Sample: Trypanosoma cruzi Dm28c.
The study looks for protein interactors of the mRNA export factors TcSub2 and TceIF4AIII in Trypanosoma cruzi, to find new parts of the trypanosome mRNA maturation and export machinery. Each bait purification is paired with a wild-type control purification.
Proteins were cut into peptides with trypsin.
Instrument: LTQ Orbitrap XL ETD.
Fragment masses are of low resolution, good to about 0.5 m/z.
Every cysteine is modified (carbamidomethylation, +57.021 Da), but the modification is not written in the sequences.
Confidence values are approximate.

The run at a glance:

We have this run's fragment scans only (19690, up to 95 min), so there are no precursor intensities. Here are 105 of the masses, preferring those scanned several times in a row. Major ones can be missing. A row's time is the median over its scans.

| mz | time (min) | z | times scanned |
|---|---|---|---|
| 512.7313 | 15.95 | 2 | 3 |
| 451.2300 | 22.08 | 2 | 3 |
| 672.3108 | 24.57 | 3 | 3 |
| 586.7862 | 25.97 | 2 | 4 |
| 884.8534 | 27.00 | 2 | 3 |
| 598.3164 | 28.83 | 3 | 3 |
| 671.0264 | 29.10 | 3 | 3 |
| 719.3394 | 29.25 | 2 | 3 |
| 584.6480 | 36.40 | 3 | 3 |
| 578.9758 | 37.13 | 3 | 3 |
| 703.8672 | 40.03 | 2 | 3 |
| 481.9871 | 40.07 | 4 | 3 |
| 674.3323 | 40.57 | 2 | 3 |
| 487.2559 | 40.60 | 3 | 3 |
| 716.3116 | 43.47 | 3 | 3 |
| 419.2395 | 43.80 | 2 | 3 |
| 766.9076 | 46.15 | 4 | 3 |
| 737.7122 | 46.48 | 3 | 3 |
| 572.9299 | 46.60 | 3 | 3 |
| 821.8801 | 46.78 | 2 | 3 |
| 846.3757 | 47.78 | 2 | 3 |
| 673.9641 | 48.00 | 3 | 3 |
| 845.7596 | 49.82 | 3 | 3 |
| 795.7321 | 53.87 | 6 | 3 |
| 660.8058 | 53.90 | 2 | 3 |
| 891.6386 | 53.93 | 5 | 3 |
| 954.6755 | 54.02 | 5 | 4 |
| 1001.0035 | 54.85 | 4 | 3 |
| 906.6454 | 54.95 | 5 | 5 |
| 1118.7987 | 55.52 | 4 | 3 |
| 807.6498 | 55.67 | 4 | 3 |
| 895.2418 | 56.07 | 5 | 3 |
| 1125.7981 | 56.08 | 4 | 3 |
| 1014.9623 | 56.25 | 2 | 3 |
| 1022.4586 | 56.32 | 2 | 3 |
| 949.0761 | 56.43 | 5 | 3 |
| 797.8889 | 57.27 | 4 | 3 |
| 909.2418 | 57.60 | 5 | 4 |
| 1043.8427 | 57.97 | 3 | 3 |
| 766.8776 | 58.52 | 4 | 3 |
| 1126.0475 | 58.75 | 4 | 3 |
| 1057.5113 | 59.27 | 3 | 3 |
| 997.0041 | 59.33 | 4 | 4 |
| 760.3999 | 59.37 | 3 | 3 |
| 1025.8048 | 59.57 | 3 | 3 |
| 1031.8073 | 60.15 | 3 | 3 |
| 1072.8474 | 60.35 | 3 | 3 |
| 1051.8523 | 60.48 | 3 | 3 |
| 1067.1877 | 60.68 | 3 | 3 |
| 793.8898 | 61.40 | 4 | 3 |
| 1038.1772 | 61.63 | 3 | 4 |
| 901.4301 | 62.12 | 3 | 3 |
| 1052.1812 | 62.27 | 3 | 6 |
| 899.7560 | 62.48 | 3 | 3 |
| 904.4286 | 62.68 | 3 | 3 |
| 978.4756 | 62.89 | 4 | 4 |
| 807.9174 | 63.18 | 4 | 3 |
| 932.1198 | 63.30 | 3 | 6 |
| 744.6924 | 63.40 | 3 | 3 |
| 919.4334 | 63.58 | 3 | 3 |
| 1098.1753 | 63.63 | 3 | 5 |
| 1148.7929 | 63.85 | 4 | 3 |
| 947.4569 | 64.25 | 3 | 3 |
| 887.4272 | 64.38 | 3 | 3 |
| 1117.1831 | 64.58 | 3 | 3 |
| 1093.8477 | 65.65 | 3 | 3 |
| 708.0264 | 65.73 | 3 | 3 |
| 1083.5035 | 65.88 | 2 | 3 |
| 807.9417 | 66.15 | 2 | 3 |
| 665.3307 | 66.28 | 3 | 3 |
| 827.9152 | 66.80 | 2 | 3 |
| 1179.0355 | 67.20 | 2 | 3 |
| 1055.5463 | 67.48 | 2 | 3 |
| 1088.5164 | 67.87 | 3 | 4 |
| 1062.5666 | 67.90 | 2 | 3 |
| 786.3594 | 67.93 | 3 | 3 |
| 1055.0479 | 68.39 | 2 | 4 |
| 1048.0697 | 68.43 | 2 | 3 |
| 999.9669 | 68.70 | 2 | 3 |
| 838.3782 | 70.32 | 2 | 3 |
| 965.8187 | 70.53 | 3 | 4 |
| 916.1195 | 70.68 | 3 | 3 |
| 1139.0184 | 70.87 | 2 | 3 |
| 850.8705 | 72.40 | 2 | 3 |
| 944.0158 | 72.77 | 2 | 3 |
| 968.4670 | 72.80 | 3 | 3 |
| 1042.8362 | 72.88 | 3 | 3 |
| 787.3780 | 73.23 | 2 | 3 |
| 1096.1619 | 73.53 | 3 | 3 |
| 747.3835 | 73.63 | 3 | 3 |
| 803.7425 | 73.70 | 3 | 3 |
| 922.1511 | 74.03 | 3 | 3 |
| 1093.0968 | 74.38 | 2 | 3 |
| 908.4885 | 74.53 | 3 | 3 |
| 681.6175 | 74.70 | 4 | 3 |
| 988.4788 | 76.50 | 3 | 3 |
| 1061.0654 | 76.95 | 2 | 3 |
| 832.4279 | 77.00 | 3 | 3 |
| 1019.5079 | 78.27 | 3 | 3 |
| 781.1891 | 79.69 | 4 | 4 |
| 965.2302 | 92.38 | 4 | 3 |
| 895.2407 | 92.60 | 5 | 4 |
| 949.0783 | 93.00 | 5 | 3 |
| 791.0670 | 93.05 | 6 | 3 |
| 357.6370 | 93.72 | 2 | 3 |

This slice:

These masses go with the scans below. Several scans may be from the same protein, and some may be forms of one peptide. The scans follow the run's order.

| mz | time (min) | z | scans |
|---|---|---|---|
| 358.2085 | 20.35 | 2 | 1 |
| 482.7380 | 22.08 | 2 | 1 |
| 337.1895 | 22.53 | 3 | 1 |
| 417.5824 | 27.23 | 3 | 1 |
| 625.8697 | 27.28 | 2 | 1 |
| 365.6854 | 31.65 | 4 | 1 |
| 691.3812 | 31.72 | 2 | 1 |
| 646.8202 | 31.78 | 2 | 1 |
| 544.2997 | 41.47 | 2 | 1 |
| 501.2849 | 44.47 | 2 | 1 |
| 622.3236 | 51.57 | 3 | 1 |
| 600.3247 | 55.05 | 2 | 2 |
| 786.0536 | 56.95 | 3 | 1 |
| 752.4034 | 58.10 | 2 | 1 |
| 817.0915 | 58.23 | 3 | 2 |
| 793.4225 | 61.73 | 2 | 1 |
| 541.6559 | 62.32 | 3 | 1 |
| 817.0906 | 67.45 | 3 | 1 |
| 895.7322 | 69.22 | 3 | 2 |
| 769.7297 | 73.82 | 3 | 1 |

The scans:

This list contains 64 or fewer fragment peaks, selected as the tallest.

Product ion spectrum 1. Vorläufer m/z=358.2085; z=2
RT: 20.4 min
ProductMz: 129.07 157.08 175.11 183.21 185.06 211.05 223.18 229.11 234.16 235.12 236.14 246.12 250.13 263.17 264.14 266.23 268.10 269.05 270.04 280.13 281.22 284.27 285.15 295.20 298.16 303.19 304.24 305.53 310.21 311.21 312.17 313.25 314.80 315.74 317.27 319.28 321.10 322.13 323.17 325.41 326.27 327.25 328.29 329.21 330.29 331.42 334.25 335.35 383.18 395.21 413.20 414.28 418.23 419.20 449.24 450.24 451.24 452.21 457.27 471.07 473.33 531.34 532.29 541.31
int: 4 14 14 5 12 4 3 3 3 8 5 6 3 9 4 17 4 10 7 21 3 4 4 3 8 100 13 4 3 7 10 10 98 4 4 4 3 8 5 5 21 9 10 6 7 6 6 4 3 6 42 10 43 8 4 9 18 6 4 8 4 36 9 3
Top hit: LALDAGR (prob. 30%)
Annotated peaks: {"y1-H2O or a2": 157.08, "y1": 175.11, "b2": 185.06, "y5++": 266.23, "b3-H2O": 280.13, "b3": 298.16, "y3": 303.19, "b4-H2O": 395.21, "b4": 413.20, "b4 M+1": 414.28, "y4": 418.23, "y4 M+1": 419.20, "y5": 531.34, "y5 M+1": 532.29, "b6": 541.31}

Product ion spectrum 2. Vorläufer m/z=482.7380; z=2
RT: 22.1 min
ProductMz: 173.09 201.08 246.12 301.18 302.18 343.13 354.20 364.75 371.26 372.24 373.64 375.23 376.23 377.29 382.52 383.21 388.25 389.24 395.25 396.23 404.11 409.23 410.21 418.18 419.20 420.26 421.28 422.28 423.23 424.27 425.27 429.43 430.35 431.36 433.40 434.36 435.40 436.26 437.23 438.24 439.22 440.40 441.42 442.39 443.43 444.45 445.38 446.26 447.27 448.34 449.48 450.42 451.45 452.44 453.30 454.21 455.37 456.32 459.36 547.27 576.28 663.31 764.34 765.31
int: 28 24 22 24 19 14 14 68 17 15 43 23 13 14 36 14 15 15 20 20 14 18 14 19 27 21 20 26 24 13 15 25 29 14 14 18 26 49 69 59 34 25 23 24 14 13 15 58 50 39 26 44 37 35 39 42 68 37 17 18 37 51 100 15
Top hit: SLTSSNEAR (prob. 90%)
Annotated peaks: {"a2": 173.09, "b2": 201.08, "y2": 246.12, "b4-H2O": 371.26, "y3": 375.23, "b4": 389.24, "y5": 576.28, "y6": 663.31, "y7": 764.34, "y7 M+1": 765.31}

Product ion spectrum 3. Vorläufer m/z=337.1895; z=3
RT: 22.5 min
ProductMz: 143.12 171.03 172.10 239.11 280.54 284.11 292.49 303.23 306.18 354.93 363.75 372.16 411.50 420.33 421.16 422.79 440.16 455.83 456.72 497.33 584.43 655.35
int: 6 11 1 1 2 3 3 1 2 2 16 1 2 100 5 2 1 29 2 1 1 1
Top hit: VALAASGHQR (prob. 99%)
Annotated peaks: {"a2": 143.12, "b2": 171.03, "y8+++": 280.54, "b3": 284.11, "y5++": 292.49, "y7++": 363.75, "y8++": 420.33, "y9++": 455.83, "y6": 655.35}

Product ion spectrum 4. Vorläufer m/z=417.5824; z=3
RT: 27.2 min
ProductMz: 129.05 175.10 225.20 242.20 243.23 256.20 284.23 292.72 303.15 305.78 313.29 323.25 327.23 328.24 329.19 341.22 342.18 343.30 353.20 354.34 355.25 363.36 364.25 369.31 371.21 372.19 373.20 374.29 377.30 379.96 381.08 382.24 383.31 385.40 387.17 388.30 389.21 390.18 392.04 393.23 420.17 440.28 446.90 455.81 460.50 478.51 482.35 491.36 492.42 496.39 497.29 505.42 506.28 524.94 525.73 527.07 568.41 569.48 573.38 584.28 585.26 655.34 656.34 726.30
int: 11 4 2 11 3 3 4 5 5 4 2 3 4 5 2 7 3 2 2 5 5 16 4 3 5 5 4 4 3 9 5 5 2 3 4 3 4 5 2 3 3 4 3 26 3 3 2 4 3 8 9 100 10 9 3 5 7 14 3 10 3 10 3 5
Against scan 3, this peptide measures about 241.18 Da heavier. Recurring here: that scan's y6, y8++ and y9++.
Top hit: LKVALAASGHQR (prob. 99%)
Annotated peaks: {"y1": 175.10, "b2-NH3": 225.20, "b2": 242.20, "y2": 303.15, "a3": 313.29, "b3-H2O": 323.25, "b3": 341.22, "y11+++": 379.96, "y8++": 420.17, "y3": 440.28, "y9++": 455.81, "y4": 497.29, "y10++": 505.42, "y11++": 569.48, "y5": 584.28, "y5 M+1": 585.26, "y6": 655.34, "y6 M+1": 656.34, "y7": 726.30}

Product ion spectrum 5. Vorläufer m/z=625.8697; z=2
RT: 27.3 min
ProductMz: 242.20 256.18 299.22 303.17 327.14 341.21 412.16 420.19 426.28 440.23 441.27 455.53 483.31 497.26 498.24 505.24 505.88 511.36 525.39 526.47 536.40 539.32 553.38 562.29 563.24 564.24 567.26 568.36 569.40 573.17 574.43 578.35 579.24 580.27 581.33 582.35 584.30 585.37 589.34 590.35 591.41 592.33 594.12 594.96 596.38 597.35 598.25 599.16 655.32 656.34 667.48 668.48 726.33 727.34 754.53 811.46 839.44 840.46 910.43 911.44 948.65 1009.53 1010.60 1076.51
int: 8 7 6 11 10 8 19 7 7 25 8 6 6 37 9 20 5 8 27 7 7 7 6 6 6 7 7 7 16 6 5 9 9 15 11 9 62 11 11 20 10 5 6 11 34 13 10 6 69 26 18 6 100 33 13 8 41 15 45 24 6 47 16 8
The same neutral mass as scan 4, in a different charge state and at about the same time. Shared peaks include scan 4's y3, y4, y5, y6, y7, y8++, y10++ and y11++.
Top hit: LKVALAASGHQR (prob. 99%)
Annotated peaks: {"b2": 242.20, "y2": 303.17, "b3": 341.21, "b4": 412.16, "y8++": 420.19, "y3": 440.23, "y3 M+1": 441.27, "y4": 497.26, "y4 M+1": 498.24, "y10++": 505.24, "b5": 525.39, "b5 M+1": 526.47, "y5-NH3": 567.26, "y11++": 569.40, "b6-H2O": 578.35, "y5": 584.30, "y5 M+1": 585.37, "b6": 596.38, "b6 M+1": 597.35, "y6": 655.32, "y6 M+1": 656.34, "b7": 667.48, "b7 M+1": 668.48, "y7": 726.33, "y7 M+1": 727.34, "b8": 754.53, "b9": 811.46, "y8": 839.44, "y8 M+1": 840.46, "y9": 910.43, "y9 M+1": 911.44, "b10": 948.65, "y10": 1009.53, "y10 M+1": 1010.60, "b11": 1076.51}

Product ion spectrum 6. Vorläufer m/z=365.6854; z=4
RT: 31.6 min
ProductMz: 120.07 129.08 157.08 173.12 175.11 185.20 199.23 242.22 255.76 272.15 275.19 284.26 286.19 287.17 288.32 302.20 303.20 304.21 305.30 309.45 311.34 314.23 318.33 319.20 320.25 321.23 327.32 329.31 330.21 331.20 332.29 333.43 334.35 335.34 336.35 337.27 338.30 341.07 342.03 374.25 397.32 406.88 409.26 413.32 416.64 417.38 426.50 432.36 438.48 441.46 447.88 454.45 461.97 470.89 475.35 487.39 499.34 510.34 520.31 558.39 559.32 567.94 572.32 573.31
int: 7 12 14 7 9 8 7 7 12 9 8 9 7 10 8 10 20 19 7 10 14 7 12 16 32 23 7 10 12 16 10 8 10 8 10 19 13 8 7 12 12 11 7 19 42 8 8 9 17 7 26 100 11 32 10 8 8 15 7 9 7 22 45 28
Top hit: FRSEDDAELIHK (prob. 99%)
Annotated peaks: {"y3++": 199.23, "y2": 284.26, "b2-H2O": 286.19, "b5++": 318.33, "y5++": 320.25, "b3-NH3": 374.25, "y3": 397.32, "y7++": 413.32, "y8++": 470.89, "y4": 510.34, "b4": 520.31}

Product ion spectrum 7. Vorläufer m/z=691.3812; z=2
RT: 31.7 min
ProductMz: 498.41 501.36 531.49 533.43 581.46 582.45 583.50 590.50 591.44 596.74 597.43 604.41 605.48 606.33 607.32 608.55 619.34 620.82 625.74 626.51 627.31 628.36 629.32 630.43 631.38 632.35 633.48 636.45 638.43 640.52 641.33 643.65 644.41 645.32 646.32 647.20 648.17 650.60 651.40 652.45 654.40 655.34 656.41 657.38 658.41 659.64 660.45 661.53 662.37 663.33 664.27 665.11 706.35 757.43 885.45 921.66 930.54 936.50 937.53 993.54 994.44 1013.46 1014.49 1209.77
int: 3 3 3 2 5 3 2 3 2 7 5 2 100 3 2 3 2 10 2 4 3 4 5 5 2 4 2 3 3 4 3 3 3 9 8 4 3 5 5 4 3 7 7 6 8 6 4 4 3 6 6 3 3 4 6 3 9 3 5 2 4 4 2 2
Top hit: TAPVQQQQNIVR (prob. 99%)
Annotated peaks: {"y4": 501.36, "y10++": 605.48, "y5": 629.32, "y6": 757.43, "y7": 885.45, "y8": 1013.46, "y8 M+1": 1014.49, "y10": 1209.77}

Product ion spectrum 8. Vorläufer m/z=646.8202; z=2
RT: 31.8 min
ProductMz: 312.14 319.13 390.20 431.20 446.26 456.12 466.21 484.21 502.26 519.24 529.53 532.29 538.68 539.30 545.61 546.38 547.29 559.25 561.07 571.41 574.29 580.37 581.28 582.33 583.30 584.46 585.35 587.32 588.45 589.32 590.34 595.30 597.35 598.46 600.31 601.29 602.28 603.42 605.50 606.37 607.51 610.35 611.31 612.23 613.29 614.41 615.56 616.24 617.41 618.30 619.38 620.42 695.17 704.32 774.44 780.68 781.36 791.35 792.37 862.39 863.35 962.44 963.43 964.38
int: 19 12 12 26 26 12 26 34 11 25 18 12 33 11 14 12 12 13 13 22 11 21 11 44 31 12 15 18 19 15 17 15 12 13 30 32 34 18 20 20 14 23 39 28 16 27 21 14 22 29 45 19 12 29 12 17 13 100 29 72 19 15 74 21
Top hit: DTLTASNAEATAK (prob. 99%)
Annotated peaks: {"b3-H2O": 312.14, "y3": 319.13, "y4": 390.20, "b4": 431.20, "b5-H2O": 484.21, "b5": 502.26, "y5": 519.24, "y11++": 538.68, "y6": 590.34, "y7": 704.32, "y8": 791.35, "y8 M+1": 792.37, "y9": 862.39, "y9 M+1": 863.35, "y10": 963.43, "y10 M+1": 964.38}

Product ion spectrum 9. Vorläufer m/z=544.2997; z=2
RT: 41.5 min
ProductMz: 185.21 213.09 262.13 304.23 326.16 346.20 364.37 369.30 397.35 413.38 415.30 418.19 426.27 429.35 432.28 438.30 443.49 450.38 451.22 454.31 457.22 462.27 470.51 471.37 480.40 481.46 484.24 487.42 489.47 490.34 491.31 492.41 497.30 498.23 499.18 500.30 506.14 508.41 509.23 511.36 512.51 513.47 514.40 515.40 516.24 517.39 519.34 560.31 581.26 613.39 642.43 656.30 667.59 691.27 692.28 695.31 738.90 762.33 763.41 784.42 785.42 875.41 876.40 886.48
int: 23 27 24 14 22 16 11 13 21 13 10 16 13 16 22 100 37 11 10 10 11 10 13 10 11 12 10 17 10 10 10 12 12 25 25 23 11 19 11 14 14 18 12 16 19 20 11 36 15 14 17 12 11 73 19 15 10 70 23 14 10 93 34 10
Top hit: LVLAMQQER (prob. 99%)
Annotated peaks: {"a2": 185.21, "b2": 213.09, "y2": 304.23, "b3": 326.16, "y5++": 346.20, "b4": 397.35, "y3": 432.28, "y7++": 438.30, "y4": 560.31, "b6": 656.30, "y5": 691.27, "y5 M+1": 692.28, "y6": 762.33, "y6 M+1": 763.41, "b7": 784.42, "y7": 875.41, "y7 M+1": 876.40}

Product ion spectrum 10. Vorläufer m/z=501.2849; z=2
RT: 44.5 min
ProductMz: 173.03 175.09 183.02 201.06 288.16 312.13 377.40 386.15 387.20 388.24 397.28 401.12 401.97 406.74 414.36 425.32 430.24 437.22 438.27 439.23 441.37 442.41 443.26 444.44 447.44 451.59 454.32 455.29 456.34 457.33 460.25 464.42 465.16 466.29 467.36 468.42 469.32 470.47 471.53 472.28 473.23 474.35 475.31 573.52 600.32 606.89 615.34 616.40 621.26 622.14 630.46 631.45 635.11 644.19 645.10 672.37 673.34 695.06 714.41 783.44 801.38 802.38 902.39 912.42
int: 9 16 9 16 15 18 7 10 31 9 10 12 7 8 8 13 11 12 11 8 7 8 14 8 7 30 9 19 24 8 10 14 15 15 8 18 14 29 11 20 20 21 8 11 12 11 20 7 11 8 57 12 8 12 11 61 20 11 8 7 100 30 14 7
Top hit: VTEGIDVLR (prob. 99%)
Annotated peaks: {"a2": 173.03, "y1": 175.09, "b2-H2O": 183.02, "b2": 201.06, "y2": 288.16, "b3-H2O": 312.13, "y3 or b4": 387.20, "y5": 615.34, "y5 M+1": 616.40, "y6": 672.37, "y6 M+1": 673.34, "b7": 714.41, "y7-H2O": 783.44, "y7": 801.38, "y7 M+1": 802.38, "y8": 902.39}

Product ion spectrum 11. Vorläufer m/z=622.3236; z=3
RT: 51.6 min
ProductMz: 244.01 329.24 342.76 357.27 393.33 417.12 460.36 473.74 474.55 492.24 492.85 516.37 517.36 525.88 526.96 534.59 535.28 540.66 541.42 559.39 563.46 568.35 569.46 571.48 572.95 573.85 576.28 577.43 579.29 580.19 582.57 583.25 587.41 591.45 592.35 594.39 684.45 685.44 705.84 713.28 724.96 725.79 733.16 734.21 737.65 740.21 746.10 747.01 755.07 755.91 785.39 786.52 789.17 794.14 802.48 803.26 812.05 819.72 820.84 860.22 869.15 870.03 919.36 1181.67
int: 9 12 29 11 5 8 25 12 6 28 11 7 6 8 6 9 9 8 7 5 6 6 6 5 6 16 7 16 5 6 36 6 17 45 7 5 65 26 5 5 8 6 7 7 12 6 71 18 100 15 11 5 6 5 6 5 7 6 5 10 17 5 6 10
Top hit: GADIPDHVFQTPAVIER (prob. 99%)
Annotated peaks: {"b3": 244.01, "a4": 329.24, "y6++": 342.76, "b4": 357.27, "y7++": 393.33, "y4": 516.37, "b11-H2O++": 582.57, "y5": 587.41, "b11++": 591.45, "y6": 684.45, "y6 M+1": 685.44, "b14++": 724.96, "y13-H2O++": 746.10, "y13++": 755.07, "y7": 785.39, "y7 M+1": 786.52, "y15-H2O++": 860.22, "y15++": 869.15, "b11": 1181.67}

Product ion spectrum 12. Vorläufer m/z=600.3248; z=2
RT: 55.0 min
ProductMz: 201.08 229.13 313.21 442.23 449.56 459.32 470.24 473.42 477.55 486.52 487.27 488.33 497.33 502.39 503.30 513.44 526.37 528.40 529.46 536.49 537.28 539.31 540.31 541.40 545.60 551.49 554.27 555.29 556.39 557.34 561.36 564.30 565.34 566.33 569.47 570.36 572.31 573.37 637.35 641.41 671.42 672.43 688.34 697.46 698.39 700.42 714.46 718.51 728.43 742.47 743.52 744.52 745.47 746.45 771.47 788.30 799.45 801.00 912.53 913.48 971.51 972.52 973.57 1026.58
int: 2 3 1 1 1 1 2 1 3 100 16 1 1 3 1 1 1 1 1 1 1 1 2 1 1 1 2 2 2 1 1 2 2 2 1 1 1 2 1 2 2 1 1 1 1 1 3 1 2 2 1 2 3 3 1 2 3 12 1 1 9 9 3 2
Top hit: VEPEGWTLLR (prob. 85%)
Annotated peaks: {"b2": 229.13, "y8++": 486.52, "y4": 502.39, "y4 M+1": 503.30, "y5-NH3": 671.42, "y5-NH3 M+1": 672.43, "y6": 745.47, "b7": 799.45, "y8": 971.51}

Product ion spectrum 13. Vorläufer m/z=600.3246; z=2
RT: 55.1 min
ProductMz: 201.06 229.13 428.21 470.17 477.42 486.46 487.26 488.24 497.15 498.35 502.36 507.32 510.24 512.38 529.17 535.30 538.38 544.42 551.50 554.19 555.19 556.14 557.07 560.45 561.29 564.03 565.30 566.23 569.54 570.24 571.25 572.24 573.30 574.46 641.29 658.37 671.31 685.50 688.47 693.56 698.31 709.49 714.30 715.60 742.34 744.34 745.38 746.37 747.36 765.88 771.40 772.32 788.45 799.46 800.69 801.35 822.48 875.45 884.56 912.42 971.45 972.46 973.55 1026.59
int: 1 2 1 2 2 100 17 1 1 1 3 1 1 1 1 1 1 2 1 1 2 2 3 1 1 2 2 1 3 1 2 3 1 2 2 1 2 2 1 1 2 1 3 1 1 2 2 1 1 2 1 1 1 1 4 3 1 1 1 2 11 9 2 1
Same precursor as scan 12 and at about the same time. Shared peaks include that scan's y4, y6, y8 and y8++.
Top hit: VEPEGWTLLR (prob. 85%)
Annotated peaks: {"y8++": 486.46, "y4": 502.36, "b6": 698.31, "y6": 745.38, "y6 M+1": 746.37, "y8": 971.45}

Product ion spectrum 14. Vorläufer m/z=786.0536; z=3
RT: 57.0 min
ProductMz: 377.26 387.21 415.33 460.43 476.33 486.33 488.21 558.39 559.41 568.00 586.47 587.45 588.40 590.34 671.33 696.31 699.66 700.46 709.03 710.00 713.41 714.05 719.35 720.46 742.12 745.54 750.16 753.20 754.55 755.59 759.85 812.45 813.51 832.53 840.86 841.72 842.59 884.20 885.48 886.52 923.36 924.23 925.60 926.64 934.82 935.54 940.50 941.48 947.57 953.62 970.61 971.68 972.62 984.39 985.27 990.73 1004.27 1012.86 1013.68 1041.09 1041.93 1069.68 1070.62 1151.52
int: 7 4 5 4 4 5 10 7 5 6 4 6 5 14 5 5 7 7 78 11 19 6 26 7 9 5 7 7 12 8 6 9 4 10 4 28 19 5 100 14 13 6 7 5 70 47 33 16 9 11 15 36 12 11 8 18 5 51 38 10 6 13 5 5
Top hit: IMGLPSNVQPDQEDIENVTTR (prob. 99%)
Annotated peaks: {"y3": 377.26, "b4": 415.33, "y4": 476.33, "y5": 590.34, "y12++": 709.03, "b7": 713.41, "y6": 719.35, "y6 M+1": 720.46, "b8": 812.45, "b8 M+1": 813.51, "y7": 832.53, "y16++ or b9-NH3": 923.36, "b9": 940.50, "b9 M+1": 941.48, "y8": 947.57, "y17++": 971.68, "b18++": 990.73, "b19++": 1041.09}

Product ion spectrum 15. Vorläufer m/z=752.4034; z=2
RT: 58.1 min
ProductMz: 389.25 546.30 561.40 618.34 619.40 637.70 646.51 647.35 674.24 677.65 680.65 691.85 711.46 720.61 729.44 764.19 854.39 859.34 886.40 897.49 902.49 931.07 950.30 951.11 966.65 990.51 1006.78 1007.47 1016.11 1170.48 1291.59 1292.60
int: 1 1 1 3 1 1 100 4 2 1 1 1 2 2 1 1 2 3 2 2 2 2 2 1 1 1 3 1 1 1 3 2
Top hit: VIPGFMIQGGDITR (prob. 90%)
Annotated peaks: {"y3": 389.25, "y6": 618.34, "y6 M+1": 619.40, "y12++": 646.51, "y8": 859.34, "b8": 886.40, "y12": 1291.59, "y12 M+1": 1292.60}

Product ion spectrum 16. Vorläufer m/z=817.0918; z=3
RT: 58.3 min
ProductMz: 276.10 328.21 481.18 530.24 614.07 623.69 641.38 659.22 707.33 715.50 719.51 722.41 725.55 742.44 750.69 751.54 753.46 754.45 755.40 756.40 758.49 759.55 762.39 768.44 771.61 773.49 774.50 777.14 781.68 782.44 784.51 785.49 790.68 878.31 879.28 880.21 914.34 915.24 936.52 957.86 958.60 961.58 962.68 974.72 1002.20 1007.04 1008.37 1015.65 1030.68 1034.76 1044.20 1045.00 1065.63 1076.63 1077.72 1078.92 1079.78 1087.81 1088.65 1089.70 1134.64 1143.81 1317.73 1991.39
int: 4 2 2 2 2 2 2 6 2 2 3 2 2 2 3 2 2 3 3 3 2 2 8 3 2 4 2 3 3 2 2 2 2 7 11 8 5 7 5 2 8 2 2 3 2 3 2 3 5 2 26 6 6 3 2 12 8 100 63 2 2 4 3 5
Top hit: FQSGS(+27.99)SAQQAIAGLNGFNILNKR (prob. 75%); alternatively FQSGSS(+27.99)AQQAIAGLNGFNILNKR (prob. 15%)
The doubt is over which residue is modified.
Annotated peaks (first sequence): {"b2": 276.10, "y4": 530.24, "y12++": 659.22, "y13++": 715.50, "y21+++": 725.55, "b16++": 773.49, "y16++": 879.28, "y8": 961.58, "y19++": 1015.65, "y20++": 1044.20, "y21-H2O++ or y21-NH3++": 1078.92, "y21++": 1087.81}

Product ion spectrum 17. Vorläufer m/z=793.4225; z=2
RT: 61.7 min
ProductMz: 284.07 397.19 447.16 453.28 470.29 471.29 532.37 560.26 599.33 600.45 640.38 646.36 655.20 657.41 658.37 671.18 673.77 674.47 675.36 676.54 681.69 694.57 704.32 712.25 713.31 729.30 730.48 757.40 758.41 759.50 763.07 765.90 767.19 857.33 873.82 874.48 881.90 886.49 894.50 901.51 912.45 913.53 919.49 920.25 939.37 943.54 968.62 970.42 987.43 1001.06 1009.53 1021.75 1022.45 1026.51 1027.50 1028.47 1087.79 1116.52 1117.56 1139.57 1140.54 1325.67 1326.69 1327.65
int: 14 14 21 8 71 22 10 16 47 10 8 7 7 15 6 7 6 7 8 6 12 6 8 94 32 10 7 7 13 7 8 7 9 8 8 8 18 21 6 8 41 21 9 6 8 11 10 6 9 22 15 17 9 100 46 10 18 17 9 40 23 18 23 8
Top hit: YPWLNEAIEPVVR (prob. 99%)
Annotated peaks: {"b3": 447.16, "y4-NH3": 453.28, "y4": 470.29, "y4 M+1": 471.29, "b4": 560.26, "y5": 599.33, "y5 M+1": 600.45, "a5": 646.36, "b5-NH3": 657.41, "b5-NH3 M+1": 658.37, "b5": 674.47, "y6": 712.25, "y6 M+1": 713.31, "b7-NH3": 857.33, "b7": 874.48, "y8-H2O": 894.50, "y8": 912.45, "y8 M+1": 913.53, "b8-NH3": 970.42, "b8": 987.43, "y9-NH3": 1009.53, "y9": 1026.51, "y9 M+1": 1027.50, "b9": 1116.52, "b9 M+1": 1117.56, "y10": 1139.57, "y10 M+1": 1140.54, "y11": 1325.67}

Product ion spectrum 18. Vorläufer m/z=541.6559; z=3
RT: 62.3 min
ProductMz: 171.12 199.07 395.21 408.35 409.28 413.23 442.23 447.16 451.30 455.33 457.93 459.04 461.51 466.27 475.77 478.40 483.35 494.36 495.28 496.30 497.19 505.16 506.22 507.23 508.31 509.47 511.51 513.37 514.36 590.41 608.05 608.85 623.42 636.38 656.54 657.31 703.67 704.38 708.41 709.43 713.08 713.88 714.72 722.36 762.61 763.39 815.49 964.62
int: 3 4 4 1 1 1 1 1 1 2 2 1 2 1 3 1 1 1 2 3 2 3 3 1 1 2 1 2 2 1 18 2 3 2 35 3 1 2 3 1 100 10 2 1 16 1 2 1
Top hit: VVIPHIELVEYLAK (prob. 99%)
Annotated peaks: {"a2": 171.12, "b2": 199.07, "b7++": 395.21, "y12+++": 475.77, "y10++": 608.05, "y5": 623.42, "y11++": 656.54, "y12++": 713.08, "y13++": 762.61}

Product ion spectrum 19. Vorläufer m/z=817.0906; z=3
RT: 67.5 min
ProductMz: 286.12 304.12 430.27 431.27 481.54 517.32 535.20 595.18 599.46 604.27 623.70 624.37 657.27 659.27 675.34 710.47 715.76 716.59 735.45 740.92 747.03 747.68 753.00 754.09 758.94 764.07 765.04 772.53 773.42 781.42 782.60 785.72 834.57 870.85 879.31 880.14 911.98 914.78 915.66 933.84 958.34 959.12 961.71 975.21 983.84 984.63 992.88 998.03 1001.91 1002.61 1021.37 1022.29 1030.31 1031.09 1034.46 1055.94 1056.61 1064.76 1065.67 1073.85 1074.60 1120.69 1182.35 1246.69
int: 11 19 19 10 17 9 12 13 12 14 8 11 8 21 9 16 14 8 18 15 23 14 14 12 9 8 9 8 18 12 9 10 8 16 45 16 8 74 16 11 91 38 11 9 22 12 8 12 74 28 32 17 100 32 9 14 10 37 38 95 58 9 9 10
Top hit: (+27.99)-FQSGSSAQQAIAGLNGFNILNKR (prob. 80%)
Annotated peaks: {"b2-H2O or y2-NH3": 286.12, "b2": 304.12, "b4-H2O": 430.27, "y8++": 481.54, "b5": 535.20, "b6-H2O": 604.27, "y11++": 623.70, "y12++": 659.27, "b7-H2O": 675.34, "y13++": 715.76, "y22+++": 758.94, "b16++": 773.42, "y16++": 879.31, "y17++": 914.78, "y18++": 958.34, "y8": 961.71, "y19++": 1001.91, "y20++": 1030.31, "y21++": 1073.85}

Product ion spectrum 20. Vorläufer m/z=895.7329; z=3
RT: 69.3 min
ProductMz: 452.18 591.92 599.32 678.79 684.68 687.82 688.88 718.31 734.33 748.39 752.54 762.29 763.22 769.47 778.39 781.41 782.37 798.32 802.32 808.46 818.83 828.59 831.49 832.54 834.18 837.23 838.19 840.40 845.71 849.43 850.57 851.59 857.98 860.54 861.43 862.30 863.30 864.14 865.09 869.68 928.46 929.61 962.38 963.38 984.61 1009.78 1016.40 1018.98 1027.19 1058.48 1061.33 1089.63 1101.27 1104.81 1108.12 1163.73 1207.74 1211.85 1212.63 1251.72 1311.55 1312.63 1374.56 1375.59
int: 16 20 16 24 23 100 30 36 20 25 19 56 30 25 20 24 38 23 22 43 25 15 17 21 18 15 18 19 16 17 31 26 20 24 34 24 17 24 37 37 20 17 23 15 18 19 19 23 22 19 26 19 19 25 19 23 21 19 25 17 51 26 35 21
Top hit: no peptide assigned

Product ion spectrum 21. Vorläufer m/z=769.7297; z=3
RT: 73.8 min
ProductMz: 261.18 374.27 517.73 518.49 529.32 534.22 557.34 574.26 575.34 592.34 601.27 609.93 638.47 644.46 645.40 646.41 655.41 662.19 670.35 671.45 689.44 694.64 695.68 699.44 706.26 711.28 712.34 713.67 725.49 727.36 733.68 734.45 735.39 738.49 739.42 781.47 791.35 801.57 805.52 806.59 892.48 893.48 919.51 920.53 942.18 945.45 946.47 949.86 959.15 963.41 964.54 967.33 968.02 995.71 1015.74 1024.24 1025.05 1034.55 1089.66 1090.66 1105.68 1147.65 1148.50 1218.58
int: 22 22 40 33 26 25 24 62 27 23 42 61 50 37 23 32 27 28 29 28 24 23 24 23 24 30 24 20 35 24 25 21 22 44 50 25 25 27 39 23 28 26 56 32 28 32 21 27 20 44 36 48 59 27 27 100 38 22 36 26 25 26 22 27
Top hit: no reliable match

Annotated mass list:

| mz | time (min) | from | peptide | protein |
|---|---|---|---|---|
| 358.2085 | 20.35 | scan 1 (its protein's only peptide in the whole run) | LALDAGR (only a guess) | Uncharacterized protein (V5BXR7), if the peptide is right (rests on one peptide) |
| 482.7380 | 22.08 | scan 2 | SLTSSNEAR | Acyl-CoA thioesterase (V5BBF0) |
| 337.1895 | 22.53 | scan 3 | VALAASGHQR | U-rich RNA-binding protein UBP-2 (V5BNA6) |
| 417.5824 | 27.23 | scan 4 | LKVALAASGHQR | U-rich RNA-binding protein UBP-2 (V5BNA6) |
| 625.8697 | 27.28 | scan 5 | LKVALAASGHQR | U-rich RNA-binding protein UBP-2 (V5BNA6) |
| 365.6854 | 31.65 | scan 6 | FRSEDDAELIHK | Uncharacterized protein (V5AVE3) |
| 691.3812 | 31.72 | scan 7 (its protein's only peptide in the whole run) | TAPVQQQQNIVR | SAM domain-containing protein (V5C230) (rests on one peptide) |
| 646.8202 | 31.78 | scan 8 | DTLTASNAEATAK | Peptidyl-prolyl cis-trans isomerase (V5B2A0) |
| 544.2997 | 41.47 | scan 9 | LVLAMQQER | Acyl-CoA thioesterase (V5BBF0) |
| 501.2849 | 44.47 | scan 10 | VTEGIDVLR | Peptidyl-prolyl cis-trans isomerase (V5B2A0) |
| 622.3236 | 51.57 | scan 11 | GADIPDHVFQTPAVIER | Putative cytochrome c oxidase subunit V (A0A2V2WHI3) |
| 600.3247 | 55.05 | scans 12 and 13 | VEPEGWTLLR | Acyl-CoA thioesterase (V5BBF0) |
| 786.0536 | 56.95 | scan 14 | IMGLPSNVQPDQEDIENVTTR | Uncharacterized protein (V5AVE3) |
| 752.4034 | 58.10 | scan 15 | VIPGFMIQGGDITR | Peptidyl-prolyl cis-trans isomerase (V5B2A0) |
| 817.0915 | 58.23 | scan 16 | FQSGS(+27.99)SAQQAIAGLNGFNILNKR (site uncertain) | U-rich RNA-binding protein UBP-2 (V5BNA6) |
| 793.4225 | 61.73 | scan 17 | YPWLNEAIEPVVR | Uncharacterized protein (V5AVE3) |
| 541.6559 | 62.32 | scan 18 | VVIPHIELVEYLAK | Putative cytochrome c oxidase subunit V (A0A2V2WHI3) |
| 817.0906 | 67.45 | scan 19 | (+27.99)-FQSGSSAQQAIAGLNGFNILNKR (uncertain) | U-rich RNA-binding protein UBP-2 (V5BNA6), if the peptide is right |
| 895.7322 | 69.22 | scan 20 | unassigned | - |
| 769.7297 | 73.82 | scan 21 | unassigned | - |

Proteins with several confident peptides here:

- Scans 2, 9, 12 and 13: 3 peptides of Acyl-CoA thioesterase (TCDM_00720, V5BBF0). These scans cover residues 102-110, 156-164 and 199-208 of its 317 residues.
- Scans 3, 4, 5 and 16: 3 peptides of U-rich RNA-binding protein UBP-2 (TCDM_14059, V5BNA6). These scans cover residues 77-111 of its 166 residues. Scan 19 may belong here too.
- Scans 6, 14 and 17: 3 peptides of Uncharacterized protein (TCDM_14147, V5AVE3). These scans cover residues 146-191 of its 192 residues.
- Scans 8, 10 and 15: 3 peptides of Peptidyl-prolyl cis-trans isomerase (TCDM_10703, V5B2A0). These scans cover residues 83-96, 162-170 and 213-225 of its 258 residues.
- Scans 11 and 18: 2 peptides of Putative cytochrome c oxidase subunit V (C3747_126g102, A0A2V2WHI3). These scans cover residues 130-143 and 168-184 of its 196 residues.